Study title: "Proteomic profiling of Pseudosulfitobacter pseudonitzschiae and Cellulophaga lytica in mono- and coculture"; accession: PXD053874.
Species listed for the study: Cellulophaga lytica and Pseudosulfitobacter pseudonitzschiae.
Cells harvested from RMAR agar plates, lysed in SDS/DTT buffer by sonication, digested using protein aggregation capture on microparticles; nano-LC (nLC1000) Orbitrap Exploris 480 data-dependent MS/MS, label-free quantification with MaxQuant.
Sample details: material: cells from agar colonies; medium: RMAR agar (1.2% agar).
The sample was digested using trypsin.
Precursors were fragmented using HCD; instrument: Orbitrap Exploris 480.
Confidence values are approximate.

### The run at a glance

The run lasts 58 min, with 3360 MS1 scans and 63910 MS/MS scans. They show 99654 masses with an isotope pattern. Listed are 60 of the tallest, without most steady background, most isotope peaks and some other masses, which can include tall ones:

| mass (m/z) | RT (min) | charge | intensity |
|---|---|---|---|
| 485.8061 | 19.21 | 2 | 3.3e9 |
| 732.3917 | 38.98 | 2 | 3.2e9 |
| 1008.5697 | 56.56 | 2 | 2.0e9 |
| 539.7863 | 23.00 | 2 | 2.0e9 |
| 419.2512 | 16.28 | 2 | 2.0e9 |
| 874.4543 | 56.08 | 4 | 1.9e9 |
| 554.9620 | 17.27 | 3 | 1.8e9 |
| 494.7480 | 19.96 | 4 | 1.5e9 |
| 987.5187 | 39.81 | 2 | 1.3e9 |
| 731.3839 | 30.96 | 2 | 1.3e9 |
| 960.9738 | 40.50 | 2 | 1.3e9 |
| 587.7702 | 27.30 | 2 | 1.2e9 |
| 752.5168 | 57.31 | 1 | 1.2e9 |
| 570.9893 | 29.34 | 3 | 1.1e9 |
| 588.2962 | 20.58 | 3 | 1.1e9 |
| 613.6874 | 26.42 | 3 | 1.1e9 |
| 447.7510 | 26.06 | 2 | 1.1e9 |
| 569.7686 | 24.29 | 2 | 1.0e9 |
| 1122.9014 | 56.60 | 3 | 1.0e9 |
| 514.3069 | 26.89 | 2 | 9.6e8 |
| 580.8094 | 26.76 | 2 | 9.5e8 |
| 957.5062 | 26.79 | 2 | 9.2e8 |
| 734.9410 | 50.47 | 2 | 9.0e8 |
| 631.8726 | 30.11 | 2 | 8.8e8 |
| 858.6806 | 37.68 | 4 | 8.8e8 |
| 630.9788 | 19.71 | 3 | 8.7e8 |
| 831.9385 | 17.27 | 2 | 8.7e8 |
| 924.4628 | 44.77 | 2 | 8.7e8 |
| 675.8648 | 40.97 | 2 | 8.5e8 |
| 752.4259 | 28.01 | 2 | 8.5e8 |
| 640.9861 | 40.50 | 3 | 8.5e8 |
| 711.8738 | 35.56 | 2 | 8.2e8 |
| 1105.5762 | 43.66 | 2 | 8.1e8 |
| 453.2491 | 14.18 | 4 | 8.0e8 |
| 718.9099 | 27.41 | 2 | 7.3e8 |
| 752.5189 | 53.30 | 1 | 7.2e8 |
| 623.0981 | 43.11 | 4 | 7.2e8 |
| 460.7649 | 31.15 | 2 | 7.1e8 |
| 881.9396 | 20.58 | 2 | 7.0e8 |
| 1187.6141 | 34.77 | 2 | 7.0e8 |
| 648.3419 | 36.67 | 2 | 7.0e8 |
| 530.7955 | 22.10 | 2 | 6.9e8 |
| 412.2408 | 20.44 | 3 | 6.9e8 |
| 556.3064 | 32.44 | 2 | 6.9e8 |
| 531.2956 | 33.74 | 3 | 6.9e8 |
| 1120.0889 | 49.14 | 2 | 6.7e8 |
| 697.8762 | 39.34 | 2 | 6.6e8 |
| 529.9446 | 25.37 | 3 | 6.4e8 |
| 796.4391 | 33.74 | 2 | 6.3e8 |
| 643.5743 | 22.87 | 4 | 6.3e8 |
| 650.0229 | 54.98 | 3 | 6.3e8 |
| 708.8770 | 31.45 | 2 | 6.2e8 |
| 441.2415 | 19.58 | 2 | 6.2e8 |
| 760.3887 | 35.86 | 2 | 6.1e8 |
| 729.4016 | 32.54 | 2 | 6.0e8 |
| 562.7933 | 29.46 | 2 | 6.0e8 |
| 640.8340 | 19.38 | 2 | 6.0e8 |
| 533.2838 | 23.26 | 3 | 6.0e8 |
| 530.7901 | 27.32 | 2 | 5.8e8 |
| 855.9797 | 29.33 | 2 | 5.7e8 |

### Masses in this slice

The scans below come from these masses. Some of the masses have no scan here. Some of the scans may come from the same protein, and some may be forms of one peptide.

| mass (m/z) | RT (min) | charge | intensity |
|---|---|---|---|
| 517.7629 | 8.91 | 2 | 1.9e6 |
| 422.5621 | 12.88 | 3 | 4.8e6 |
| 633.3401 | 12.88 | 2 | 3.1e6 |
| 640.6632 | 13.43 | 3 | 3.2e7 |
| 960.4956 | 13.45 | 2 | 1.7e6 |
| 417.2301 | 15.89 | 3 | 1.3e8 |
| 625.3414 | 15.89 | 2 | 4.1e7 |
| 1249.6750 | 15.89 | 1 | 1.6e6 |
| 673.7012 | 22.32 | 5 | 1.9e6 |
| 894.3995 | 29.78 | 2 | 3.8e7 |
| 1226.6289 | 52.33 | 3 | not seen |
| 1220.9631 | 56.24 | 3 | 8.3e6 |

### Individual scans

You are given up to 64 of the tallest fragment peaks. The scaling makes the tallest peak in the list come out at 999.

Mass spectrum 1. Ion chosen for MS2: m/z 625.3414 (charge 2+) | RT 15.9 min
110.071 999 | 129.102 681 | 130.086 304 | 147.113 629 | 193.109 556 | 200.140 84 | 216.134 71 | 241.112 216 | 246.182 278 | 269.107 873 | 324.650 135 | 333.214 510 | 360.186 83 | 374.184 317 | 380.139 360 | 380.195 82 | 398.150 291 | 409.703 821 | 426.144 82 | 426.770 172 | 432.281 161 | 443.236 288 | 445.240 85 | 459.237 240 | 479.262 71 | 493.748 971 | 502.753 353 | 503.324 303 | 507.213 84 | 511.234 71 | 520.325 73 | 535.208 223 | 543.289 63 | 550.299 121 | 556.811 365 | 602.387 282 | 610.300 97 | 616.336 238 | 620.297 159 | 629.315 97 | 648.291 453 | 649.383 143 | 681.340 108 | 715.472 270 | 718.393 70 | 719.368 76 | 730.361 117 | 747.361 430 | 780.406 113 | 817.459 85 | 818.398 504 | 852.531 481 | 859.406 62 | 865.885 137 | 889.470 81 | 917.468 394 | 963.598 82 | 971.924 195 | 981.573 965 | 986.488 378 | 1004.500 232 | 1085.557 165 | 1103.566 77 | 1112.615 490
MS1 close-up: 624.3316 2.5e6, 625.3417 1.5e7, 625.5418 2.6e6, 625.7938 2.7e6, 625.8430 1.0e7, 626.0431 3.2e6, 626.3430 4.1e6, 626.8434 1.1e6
First choice: HMEHLVAVSVK [0.99]
From: Lactaldehyde dehydrogenase (Celly_0411, F0RIC0)
Fragment ions: 110.07 [immonium H], 493.75 [b9-H2O²⁺], 981.57 [y9], 269.11 [b2], 409.70 [b7²⁺], 129.10 [y1-H2O], 147.11 [y1], 333.21 [y3], 818.40 [b7], 1112.62 [y10], 852.53 [y8], 648.29 [b5], 747.36 [b6], 917.47 [b8], 986.49 [b9-H2O], 556.81 [y10²⁺], 380.14 [b3-H2O], 502.75 [b9²⁺], 374.18 [b6²⁺], 130.09 [y1-NH3], 503.32 [y5], 398.15 [b3], 602.39 [y6], 246.18 [y2], 715.47 [y7], 459.24 [b8²⁺], 616.34 [precursor-H2O²⁺], 1004.50 [b9], 535.21 [b4], 241.11 [a2], 426.77 [y8²⁺], 1085.56 [b10-H2O], 432.28 [y4], 620.30 [a5], 324.65 [b5²⁺], 507.21 [a4], 380.20 [int. EHL], 889.47 [a8], 1103.57 [b10], 719.37 [a6], 479.26 [int. EHLV], 511.23 [int. MEHL]
Likely interfering peptide: SKNLNPDGNDREYHETWPNGR (4+, m/z 625.54): 216.13 [b2], 443.24 [y4], 629.32 [y5], 730.36 [y6], 859.41 [y7]

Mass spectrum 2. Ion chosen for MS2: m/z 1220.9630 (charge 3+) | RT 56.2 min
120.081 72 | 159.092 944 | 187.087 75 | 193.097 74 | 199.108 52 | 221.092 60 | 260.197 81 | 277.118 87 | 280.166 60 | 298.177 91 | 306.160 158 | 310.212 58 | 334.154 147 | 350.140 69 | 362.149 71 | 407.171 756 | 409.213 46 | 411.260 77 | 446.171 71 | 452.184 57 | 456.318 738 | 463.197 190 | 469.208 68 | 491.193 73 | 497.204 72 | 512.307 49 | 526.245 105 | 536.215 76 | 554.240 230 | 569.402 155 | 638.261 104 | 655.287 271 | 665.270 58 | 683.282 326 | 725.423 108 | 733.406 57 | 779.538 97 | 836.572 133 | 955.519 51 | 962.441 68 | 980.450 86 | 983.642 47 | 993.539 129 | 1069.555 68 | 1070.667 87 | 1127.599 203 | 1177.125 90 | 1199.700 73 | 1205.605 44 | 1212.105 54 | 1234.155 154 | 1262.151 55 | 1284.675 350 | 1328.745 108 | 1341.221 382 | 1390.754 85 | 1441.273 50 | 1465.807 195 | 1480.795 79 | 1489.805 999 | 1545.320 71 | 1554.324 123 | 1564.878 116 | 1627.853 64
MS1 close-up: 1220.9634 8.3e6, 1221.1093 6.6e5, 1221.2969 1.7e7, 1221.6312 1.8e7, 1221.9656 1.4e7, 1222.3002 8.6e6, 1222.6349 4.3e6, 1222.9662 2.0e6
First choice: GYWFEPTVLTNVTQDMTIVHEESFGPILPVLK [0.99]
From: Lactaldehyde dehydrogenase (Celly_0411, F0RIC0)
Fragment ions: 1489.81 [y27²⁺], 159.09 [immonium W], 407.17 [b3], 456.32 [y4], 1341.22 [y24²⁺], 1284.68 [y23²⁺], 683.28 [b5], 655.29 [a5], 554.24 [b4], 1127.60 [y20²⁺], 1465.81 [y13], 463.20 [int. WFE], 306.16 [int. WF-CO], 569.40 [y5], 1234.16 [y22²⁺], 334.15 [int. WF], 1554.32 [y28²⁺], 1564.88 [y14], 1328.75 [y12], 526.25 [a4], 779.54 [y7], 298.18 [int. PTV], 1177.13 [y21²⁺], 277.12 [int. FE], 1070.67 [y10], 980.45 [b8], 1390.75 [y25²⁺], 260.20 [y2], 1480.80 [y27-H2O²⁺], 411.26 [int. PTVL], 193.10 [a2], 1199.70 [y11], 120.08 [immonium F], 1545.32 [y28-H2O²⁺], 962.44 [b8-H2O], 1627.85 [y29²⁺], 221.09 [b2], 280.17 [int. PTV-H2O], 310.21 [int. LPV], 665.27 [b5-H2O], 733.41 [y13²⁺], 199.11 [int. PT], 955.52 [y17²⁺], 1441.27 [y26²⁺], 512.31 [int. PTVLT]

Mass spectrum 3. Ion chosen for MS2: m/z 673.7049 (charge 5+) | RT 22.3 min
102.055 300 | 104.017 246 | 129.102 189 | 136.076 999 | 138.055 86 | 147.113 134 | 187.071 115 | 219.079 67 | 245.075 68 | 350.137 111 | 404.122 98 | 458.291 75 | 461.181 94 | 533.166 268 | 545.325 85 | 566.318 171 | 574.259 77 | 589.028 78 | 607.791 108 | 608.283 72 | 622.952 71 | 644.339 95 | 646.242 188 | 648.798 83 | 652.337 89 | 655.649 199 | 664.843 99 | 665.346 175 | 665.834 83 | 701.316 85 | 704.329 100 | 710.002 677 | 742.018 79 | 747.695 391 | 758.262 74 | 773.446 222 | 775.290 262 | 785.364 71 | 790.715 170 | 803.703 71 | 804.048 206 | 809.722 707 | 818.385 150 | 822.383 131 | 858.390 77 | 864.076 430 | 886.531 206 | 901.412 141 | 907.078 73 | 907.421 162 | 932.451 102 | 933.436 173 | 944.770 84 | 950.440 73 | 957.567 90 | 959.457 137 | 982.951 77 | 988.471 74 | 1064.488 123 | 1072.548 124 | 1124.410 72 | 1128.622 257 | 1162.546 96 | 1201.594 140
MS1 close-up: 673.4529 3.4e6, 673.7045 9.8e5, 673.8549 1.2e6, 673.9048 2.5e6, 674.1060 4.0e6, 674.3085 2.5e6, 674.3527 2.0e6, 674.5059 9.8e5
First choice: C[+71.0371]NDELEYGEIYVNRGHGEQHQGFHNGYK [0.90]
From: Lactaldehyde dehydrogenase (Celly_0411, F0RIC0)
Fragment ions: 136.08 [immonium Y], 809.72 [y21³⁺], 710.00 [y18³⁺], 864.08 [y22³⁺], 747.70 [y19³⁺], 102.06 [immonium E], 533.17 [b4], 775.29 [b6], 655.65 [y17³⁺], 129.10 [y1-H2O], 646.24 [b5], 933.44 [y16²⁺], 790.72 [y20³⁺], 147.11 [y1], 822.38 [y7], 1064.49 [y18²⁺], 187.07 [int. GE], 404.12 [b3], 701.32 [y12²⁺], 944.77 [y24³⁺], 982.95 [y17²⁺], 758.26 [b6-NH3], 907.08 [y23³⁺], 950.44 [y8], 1124.41 [b9], 608.28 [y10²⁺], 245.08 [int. DE]
Likely interfering peptide: AM[Oxidation]GNALVESPITK (2+, m/z 673.85): 219.08 [b2], 461.18 [b5], 545.33 [y5], 574.26 [b6], 1128.62 [y11]

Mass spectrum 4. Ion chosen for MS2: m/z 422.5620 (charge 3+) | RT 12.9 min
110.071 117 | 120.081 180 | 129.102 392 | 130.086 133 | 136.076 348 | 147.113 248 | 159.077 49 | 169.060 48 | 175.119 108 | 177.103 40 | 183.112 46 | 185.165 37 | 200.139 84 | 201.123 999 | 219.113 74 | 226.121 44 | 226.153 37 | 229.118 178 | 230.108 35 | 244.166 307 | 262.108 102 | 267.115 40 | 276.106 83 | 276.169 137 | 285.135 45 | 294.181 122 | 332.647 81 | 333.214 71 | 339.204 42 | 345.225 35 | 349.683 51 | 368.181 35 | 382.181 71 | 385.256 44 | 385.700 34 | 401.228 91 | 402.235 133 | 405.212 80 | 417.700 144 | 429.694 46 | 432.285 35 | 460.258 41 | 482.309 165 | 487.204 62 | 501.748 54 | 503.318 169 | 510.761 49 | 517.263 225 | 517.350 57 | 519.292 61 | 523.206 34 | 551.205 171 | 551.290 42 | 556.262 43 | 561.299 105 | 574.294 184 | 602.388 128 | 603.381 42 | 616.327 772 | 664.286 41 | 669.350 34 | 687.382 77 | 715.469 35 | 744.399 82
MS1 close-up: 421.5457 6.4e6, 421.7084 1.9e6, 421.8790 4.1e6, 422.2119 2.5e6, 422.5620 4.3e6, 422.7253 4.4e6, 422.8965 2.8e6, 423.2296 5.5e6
Compared with scan 1, this peptide measures about 16.00 Da heavier. Recurring here: scan 1's y1, y3, y4, y5, y6 and y7. Moved by the same mass, divided by the ion's charge: scan 1's b4 to 551.21, b5 to 664.29, b5²⁺ to 332.65, b6²⁺ to 382.18, b7²⁺ to 417.70.
First choice: HM[Oxidation]EHLVAVSVK [0.99]
From: Lactaldehyde dehydrogenase (Celly_0411, F0RIC0)
Fragment ions: 129.10 [y1-H2O], 147.11 [y1], 551.21 [b4], 503.32 [y5], 417.70 [b7²⁺], 130.09 [y1-NH3], 602.39 [y6], 110.07 [immonium H], 401.23 [precursor-CH4SO³⁺], 276.11 [b4²⁺], 332.65 [b5²⁺], 333.21 [y3], 382.18 [b6²⁺], 487.20 [b4-CH4SO], 501.75 [b9-H2O²⁺], 664.29 [b5], 432.29 [y4], 715.47 [y7], 523.21 [a4]
Likely interfering peptide: TGLNDAVR (2+, m/z 423.23): 159.08 [b2], 175.12 [y1], 345.23 [y3], 574.29 [y5], 687.38 [y6], 744.40 [y7]

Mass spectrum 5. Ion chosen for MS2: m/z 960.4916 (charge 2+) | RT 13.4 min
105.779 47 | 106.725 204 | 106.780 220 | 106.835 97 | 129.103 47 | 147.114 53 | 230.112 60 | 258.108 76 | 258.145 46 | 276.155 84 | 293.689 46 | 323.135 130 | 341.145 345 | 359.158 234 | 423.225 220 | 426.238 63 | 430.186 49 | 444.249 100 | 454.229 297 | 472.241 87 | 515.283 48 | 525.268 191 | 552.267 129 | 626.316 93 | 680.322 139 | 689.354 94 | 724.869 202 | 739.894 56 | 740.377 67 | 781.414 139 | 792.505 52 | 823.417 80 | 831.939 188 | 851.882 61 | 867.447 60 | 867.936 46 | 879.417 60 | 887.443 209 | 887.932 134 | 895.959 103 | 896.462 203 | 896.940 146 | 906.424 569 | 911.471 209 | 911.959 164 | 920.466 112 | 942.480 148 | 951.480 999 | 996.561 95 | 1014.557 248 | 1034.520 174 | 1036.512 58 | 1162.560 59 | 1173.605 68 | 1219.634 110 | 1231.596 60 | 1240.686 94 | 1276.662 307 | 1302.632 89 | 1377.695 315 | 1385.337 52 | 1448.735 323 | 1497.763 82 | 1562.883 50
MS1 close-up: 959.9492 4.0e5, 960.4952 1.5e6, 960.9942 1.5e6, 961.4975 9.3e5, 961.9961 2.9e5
First choice: EGATIATGGKKPEGAEFEK [0.99]
From: Lactaldehyde dehydrogenase (Celly_0411, F0RIC0)
Fragment ions: 951.48 [precursor-H2O²⁺], 906.42 [y8], 341.15 [b4-H2O], 1448.74 [y14], 1377.70 [y13], 1276.66 [y12], 454.23 [b5-H2O], 1014.56 [b11], 359.16 [b4], 423.23 [y3], 887.44 [b18²⁺], 896.46 [y18²⁺+i], 724.87 [y14²⁺], 525.27 [b6-H2O], 831.94 [y16²⁺], 1034.52 [y9], 680.32 [y6], 781.41 [y15²⁺], 552.27 [y4], 1219.63 [y11], 895.96 [y18²⁺], 996.56 [b11-H2O], 689.35 [y13²⁺], 626.32 [b7-H2O], 472.24 [b5], 276.16 [y2], 1497.76 [b16], 823.42 [y16-NH3²⁺], 258.11 [b3], 740.38 [b16-H2O²⁺], 230.11 [a3], 867.45 [y17²⁺], 147.11 [y1], 129.10 [y1-H2O], 258.15 [y2-H2O]

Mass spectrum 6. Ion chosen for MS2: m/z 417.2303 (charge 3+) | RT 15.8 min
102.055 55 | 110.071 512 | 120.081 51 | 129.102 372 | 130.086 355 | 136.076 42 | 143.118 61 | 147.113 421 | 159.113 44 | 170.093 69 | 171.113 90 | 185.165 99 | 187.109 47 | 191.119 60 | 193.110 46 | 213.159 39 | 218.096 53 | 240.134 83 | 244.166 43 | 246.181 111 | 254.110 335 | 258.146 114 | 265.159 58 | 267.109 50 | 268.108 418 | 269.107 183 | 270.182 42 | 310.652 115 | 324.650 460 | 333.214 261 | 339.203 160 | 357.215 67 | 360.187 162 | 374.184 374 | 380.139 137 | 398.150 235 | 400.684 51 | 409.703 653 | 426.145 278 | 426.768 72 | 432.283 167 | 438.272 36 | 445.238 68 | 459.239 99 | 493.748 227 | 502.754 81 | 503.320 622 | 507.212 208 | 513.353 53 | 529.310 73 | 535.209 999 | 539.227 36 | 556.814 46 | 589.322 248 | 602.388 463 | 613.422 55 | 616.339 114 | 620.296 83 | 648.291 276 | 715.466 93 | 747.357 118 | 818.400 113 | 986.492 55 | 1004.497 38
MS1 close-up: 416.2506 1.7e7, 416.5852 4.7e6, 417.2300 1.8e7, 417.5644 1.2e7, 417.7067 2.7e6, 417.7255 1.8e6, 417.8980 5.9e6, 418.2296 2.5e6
Same neutral mass as scan 1, at another charge and at about the same time. Recurring here: scan 1's y2, y3, y4, y5, y6, y7, y8²⁺ and y10²⁺.
First choice: HMEHLVAVSVK [0.99]
From: Lactaldehyde dehydrogenase (Celly_0411, F0RIC0)
Fragment ions: 535.21 [b4], 409.70 [b7²⁺], 503.32 [y5], 110.07 [immonium H], 602.39 [y6], 324.65 [b5²⁺], 147.11 [y1], 268.11 [b4²⁺], 374.18 [b6²⁺], 129.10 [y1-H2O], 130.09 [y1-NH3], 648.29 [b5], 333.21 [y3], 398.15 [b3], 493.75 [b9-H2O²⁺], 507.21 [a4], 269.11 [b2], 432.28 [y4], 380.14 [b3-H2O], 747.36 [b6], 258.15 [int. AVS], 818.40 [b7], 246.18 [y2], 459.24 [b8²⁺], 185.17 [int. LV-CO], 715.47 [y7], 171.11 [int. VA], 240.13 [int. AVS-H2O], 620.30 [a5], 502.75 [b9²⁺], 426.77 [y8²⁺], 357.22 [int. VAVS], 143.12 [int. VA-CO], 102.06 [immonium E], 986.49 [b9-H2O], 267.11 [int. EH], 187.11 [int. VS], 556.81 [y10²⁺], 159.11 [int. VS-CO], 270.18 [int. VAV], 213.16 [int. LV], 1004.50 [b9]

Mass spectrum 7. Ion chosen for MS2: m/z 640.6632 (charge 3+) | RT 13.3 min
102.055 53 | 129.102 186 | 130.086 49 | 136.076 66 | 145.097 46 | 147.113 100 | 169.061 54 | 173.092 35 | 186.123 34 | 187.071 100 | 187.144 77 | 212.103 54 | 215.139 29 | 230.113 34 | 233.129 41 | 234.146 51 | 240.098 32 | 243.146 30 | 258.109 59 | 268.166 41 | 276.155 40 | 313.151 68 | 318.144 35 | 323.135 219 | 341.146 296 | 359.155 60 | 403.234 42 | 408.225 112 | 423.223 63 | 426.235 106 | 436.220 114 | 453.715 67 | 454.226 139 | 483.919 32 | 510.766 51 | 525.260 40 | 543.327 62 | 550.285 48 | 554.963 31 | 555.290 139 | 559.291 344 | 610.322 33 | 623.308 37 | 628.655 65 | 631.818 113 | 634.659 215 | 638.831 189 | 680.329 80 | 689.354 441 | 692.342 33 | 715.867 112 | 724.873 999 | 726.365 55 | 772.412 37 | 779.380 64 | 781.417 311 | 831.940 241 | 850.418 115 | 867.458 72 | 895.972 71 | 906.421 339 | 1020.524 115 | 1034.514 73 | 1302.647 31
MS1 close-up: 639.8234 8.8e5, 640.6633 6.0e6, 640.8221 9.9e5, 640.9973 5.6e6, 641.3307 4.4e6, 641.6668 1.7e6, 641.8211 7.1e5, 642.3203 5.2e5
Same neutral mass as scan 5, in a different charge state and at about the same time. Recurring here: that scan's y8, y9, y13²⁺, y14²⁺, y15²⁺, y16²⁺, y17²⁺ and y18²⁺.
First choice: EGATIATGGKKPEGAEFEK [0.99]
From: Lactaldehyde dehydrogenase (Celly_0411, F0RIC0)
Fragment ions: 724.87 [y14²⁺], 689.35 [y13²⁺], 906.42 [y8], 781.42 [y15²⁺], 341.15 [b4-H2O], 831.94 [y16²⁺], 634.66 [precursor-H2O³⁺], 638.83 [y12²⁺], 129.10 [y1-H2O], 454.23 [b5-H2O], 715.87 [y14-H2O²⁺], 147.11 [y1], 187.07 [b2], 680.33 [y6], 187.14 [int. TI-CO], 1034.51 [y9], 867.46 [y17²⁺], 895.97 [y18²⁺], 453.72 [y8²⁺], 423.22 [y3], 359.16 [b4], 258.11 [b3], 169.06 [b2-H2O], 102.06 [a1], 130.09 [y1-NH3], 145.10 [int. AT-CO], 276.16 [y2], 623.31 [y5], 772.41 [y15-H2O²⁺], 173.09 [int. AT], 230.11 [a3], 186.12 [int. GK], 610.32 [y11²⁺], 240.10 [b3-H2O], 554.96 [y16³⁺], 243.15 [int. GGK], 215.14 [int. TI]

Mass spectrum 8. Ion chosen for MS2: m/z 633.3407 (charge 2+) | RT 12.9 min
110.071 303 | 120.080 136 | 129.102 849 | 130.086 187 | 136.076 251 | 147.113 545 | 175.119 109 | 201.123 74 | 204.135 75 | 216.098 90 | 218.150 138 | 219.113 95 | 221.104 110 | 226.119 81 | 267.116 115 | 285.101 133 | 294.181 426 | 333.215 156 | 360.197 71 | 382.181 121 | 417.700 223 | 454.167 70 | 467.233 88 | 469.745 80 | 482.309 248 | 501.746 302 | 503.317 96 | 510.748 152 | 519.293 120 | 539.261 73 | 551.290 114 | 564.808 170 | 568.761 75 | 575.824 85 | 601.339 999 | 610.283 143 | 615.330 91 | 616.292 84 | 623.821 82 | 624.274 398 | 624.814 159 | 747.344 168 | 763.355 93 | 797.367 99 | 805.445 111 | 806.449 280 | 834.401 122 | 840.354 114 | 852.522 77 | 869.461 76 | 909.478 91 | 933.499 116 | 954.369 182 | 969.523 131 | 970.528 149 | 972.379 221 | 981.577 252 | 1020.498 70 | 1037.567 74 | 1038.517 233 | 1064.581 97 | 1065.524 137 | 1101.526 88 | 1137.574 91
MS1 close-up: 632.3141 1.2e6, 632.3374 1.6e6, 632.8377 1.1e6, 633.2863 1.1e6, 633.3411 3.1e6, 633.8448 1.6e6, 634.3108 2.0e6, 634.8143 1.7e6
Same neutral mass as scan 4, at another charge and at about the same time. The peaks in common include that scan's b6²⁺, b7²⁺, y1, y3 and y5.
First choice: HM[Oxidation]EHLVAVSVK [0.99]
From: Lactaldehyde dehydrogenase (Celly_0411, F0RIC0)
Fragment ions: 601.34 [precursor-CH4SO²⁺], 129.10 [y1-H2O], 147.11 [y1], 110.07 [immonium H], 501.75 [b9-H2O²⁺], 981.58 [y9], 417.70 [b7²⁺], 130.09 [y1-NH3], 564.81 [y10²⁺], 624.81 [precursor-NH3²⁺], 333.22 [y3], 510.75 [b9²⁺], 285.10 [b2], 834.40 [b7], 382.18 [b6²⁺], 551.29 [b10-H2O²⁺], 221.10 [b2-CH4SO], 503.32 [y5], 763.36 [b6], 467.23 [b8²⁺], 852.52 [y8], 869.46 [b8-CH4SO], 1020.50 [b9]

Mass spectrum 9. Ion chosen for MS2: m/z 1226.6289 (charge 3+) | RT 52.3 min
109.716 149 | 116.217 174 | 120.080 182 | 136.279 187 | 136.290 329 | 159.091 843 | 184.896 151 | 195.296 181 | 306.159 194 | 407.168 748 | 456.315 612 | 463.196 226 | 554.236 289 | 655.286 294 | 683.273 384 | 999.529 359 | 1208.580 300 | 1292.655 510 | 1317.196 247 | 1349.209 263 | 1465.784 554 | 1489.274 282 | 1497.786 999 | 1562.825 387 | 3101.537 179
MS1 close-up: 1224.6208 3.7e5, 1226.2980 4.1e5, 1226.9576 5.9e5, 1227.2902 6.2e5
First choice: GYWFEPTVLTNVTQDM[Oxidation]TIVHEESFGPILPVLK isolated at M+1 [0.60]
From: Lactaldehyde dehydrogenase (Celly_0411, F0RIC0), if the peptide is right
Fragment ions: 1497.79 [y27²⁺], 159.09 [immonium W], 407.17 [b3], 456.32 [y4], 1465.78 [y13], 1292.66 [y23²⁺], 683.27 [b5], 655.29 [a5], 554.24 [b4], 1489.27 [y27-NH3²⁺], 1349.21 [y24²⁺], 1317.20 [y24-CH4SO²⁺], 463.20 [int. WFE], 120.08 [immonium F]

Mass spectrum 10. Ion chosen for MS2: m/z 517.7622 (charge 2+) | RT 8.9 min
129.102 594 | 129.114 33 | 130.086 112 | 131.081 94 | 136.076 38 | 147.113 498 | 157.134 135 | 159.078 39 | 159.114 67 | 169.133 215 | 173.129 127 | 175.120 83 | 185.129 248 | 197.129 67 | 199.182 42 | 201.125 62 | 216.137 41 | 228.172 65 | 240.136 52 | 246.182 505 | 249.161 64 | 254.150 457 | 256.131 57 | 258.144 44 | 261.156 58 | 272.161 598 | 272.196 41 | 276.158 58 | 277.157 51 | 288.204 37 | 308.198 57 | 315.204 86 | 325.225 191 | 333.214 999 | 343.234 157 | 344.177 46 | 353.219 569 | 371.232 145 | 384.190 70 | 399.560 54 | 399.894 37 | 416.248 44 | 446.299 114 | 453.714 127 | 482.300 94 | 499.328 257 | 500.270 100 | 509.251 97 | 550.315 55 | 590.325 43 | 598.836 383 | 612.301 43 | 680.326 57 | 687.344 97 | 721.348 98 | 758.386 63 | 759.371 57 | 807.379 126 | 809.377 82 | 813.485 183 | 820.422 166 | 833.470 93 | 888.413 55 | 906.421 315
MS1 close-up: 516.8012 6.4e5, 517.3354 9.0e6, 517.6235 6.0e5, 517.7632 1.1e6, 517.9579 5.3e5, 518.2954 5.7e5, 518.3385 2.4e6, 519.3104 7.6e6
Relative to scan 7, this peptide measures about 885.46 Da lighter. The peaks in common include that scan's y1, y2, y6, y8 and y8²⁺.
First choice: KPEGAEFEK [0.99]
From: Lactaldehyde dehydrogenase (Celly_0411, F0RIC0)
Fragment ions: 129.10 [y1-H2O], 147.11 [y1], 906.42 [y8], 453.71 [y8²⁺], 130.09 [y1-NH3], 509.25 [precursor-NH3²⁺], 809.38 [y7], 276.16 [y2], 680.33 [y6], 759.37 [b7], 888.41 [b8], 258.14 [y2-H2O], 612.30 [b6]

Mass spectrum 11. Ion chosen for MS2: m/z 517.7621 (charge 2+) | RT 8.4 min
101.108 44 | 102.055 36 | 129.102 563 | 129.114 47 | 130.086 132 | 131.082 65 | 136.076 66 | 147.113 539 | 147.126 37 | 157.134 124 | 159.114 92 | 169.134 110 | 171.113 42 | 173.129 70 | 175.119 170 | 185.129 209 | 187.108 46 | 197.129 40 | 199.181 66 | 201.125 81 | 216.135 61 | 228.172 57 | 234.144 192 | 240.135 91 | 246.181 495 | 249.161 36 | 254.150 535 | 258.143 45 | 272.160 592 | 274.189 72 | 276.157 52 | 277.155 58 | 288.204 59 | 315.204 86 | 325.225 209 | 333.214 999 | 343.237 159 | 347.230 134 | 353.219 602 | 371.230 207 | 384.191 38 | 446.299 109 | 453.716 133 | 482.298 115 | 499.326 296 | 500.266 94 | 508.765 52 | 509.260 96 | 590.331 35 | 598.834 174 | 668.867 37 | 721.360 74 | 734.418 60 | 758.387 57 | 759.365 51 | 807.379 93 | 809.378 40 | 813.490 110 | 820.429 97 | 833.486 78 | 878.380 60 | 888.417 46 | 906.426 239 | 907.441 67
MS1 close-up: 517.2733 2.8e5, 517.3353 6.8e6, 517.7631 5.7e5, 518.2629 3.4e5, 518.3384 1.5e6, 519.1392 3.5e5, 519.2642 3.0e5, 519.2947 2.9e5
The same precursor as scan 10 and at about the same time. The peaks in common include scan 10's b7, b8, y1, y2, y7, y8 and y8²⁺.
First choice: KPEGAEFEK [0.90]
From: Lactaldehyde dehydrogenase (Celly_0411, F0RIC0)
Fragment ions: 129.10 [y1-H2O], 147.11 [y1], 906.43 [y8], 453.72 [y8²⁺], 130.09 [y1-NH3], 276.16 [y2], 508.77 [precursor-H2O²⁺], 759.37 [b7], 888.42 [b8], 258.14 [y2-H2O], 101.11 [a1], 809.38 [y7], 102.06 [immonium E]

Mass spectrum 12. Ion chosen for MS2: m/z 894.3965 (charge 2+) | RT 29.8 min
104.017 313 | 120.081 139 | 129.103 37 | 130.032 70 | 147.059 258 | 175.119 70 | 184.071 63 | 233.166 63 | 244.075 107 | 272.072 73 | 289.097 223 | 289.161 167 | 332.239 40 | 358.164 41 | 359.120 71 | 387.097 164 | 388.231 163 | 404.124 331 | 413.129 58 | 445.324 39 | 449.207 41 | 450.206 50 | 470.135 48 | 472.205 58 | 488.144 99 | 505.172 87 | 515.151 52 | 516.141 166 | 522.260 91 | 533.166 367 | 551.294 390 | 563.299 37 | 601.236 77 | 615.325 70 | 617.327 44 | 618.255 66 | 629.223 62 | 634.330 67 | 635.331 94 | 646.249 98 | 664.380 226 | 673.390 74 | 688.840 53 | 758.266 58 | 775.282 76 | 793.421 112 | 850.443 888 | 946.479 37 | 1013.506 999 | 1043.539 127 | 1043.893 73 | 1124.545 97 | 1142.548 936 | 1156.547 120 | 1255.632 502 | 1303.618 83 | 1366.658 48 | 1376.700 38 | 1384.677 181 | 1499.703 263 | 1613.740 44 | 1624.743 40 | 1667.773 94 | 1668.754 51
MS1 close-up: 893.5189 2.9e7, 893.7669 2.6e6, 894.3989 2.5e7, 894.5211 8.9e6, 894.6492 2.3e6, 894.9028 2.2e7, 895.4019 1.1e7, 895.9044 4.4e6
Compared with scan 3, this peptide measures about 1576.71 Da lighter. Recurring here: that scan's b3, b4 and b5.
First choice: C[+71.0371]NDELEYGEIYVNR [0.90]
From: Lactaldehyde dehydrogenase (Celly_0411, F0RIC0)
Fragment ions: 1013.51 [y8], 1142.55 [y9], 850.44 [y7], 1255.63 [y10], 551.29 [y4], 533.17 [b4], 404.12 [b3], 1499.70 [y12], 147.06 [a1], 664.38 [y5], 289.10 [b2], 1384.68 [y11], 289.16 [y2], 516.14 [b4-NH3], 387.10 [b3-NH3], 388.23 [y3], 793.42 [y6], 646.25 [b5], 1124.55 [y9-H2O], 505.17 [a4], 272.07 [b2-NH3], 359.12 [int. NDE], 175.12 [y1], 618.26 [a5], 629.22 [b5-NH3], 472.21 [int. NDEL], 758.27 [b6-NH3], 515.15 [b4-H2O], 1366.66 [y11-H2O], 1613.74 [y13], 358.16 [int. DEL]

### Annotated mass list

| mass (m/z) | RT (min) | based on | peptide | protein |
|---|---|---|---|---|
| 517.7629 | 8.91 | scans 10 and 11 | KPEGAEFEK | Lactaldehyde dehydrogenase (F0RIC0) |
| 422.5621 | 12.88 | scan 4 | HM[Oxidation]EHLVAVSVK | Lactaldehyde dehydrogenase (F0RIC0) |
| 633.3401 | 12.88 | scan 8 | HM[Oxidation]EHLVAVSVK | Lactaldehyde dehydrogenase (F0RIC0) |
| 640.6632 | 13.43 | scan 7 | EGATIATGGKKPEGAEFEK | Lactaldehyde dehydrogenase (F0RIC0) |
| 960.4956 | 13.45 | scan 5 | EGATIATGGKKPEGAEFEK | Lactaldehyde dehydrogenase (F0RIC0) |
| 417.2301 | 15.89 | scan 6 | HMEHLVAVSVK | Lactaldehyde dehydrogenase (F0RIC0) |
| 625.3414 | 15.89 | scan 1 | HMEHLVAVSVK | Lactaldehyde dehydrogenase (F0RIC0) |
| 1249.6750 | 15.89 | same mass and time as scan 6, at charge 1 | HMEHLVAVSVK | Lactaldehyde dehydrogenase (F0RIC0) |
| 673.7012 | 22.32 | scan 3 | C[+71.0371]NDELEYGEIYVNRGHGEQHQGFHNGYK | Lactaldehyde dehydrogenase (F0RIC0) |
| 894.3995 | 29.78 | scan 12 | C[+71.0371]NDELEYGEIYVNR | Lactaldehyde dehydrogenase (F0RIC0) |
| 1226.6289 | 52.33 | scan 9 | GYWFEPTVLTNVTQDM[Oxidation]TIVHEESFGPILPVLK isolated at M+1 (uncertain) | Lactaldehyde dehydrogenase (F0RIC0), if the peptide is right |
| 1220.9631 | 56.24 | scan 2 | GYWFEPTVLTNVTQDMTIVHEESFGPILPVLK | Lactaldehyde dehydrogenase (F0RIC0) |

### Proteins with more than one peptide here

- Scans 1, 2, 3, 4, 5, 6, 7, 8, 10, 11 and 12: 6 peptides of Lactaldehyde dehydrogenase (Celly_0411, F0RIC0). These scans cover residues 335-396 and 429-456 of its 484 residues. Scan 9 may belong here too.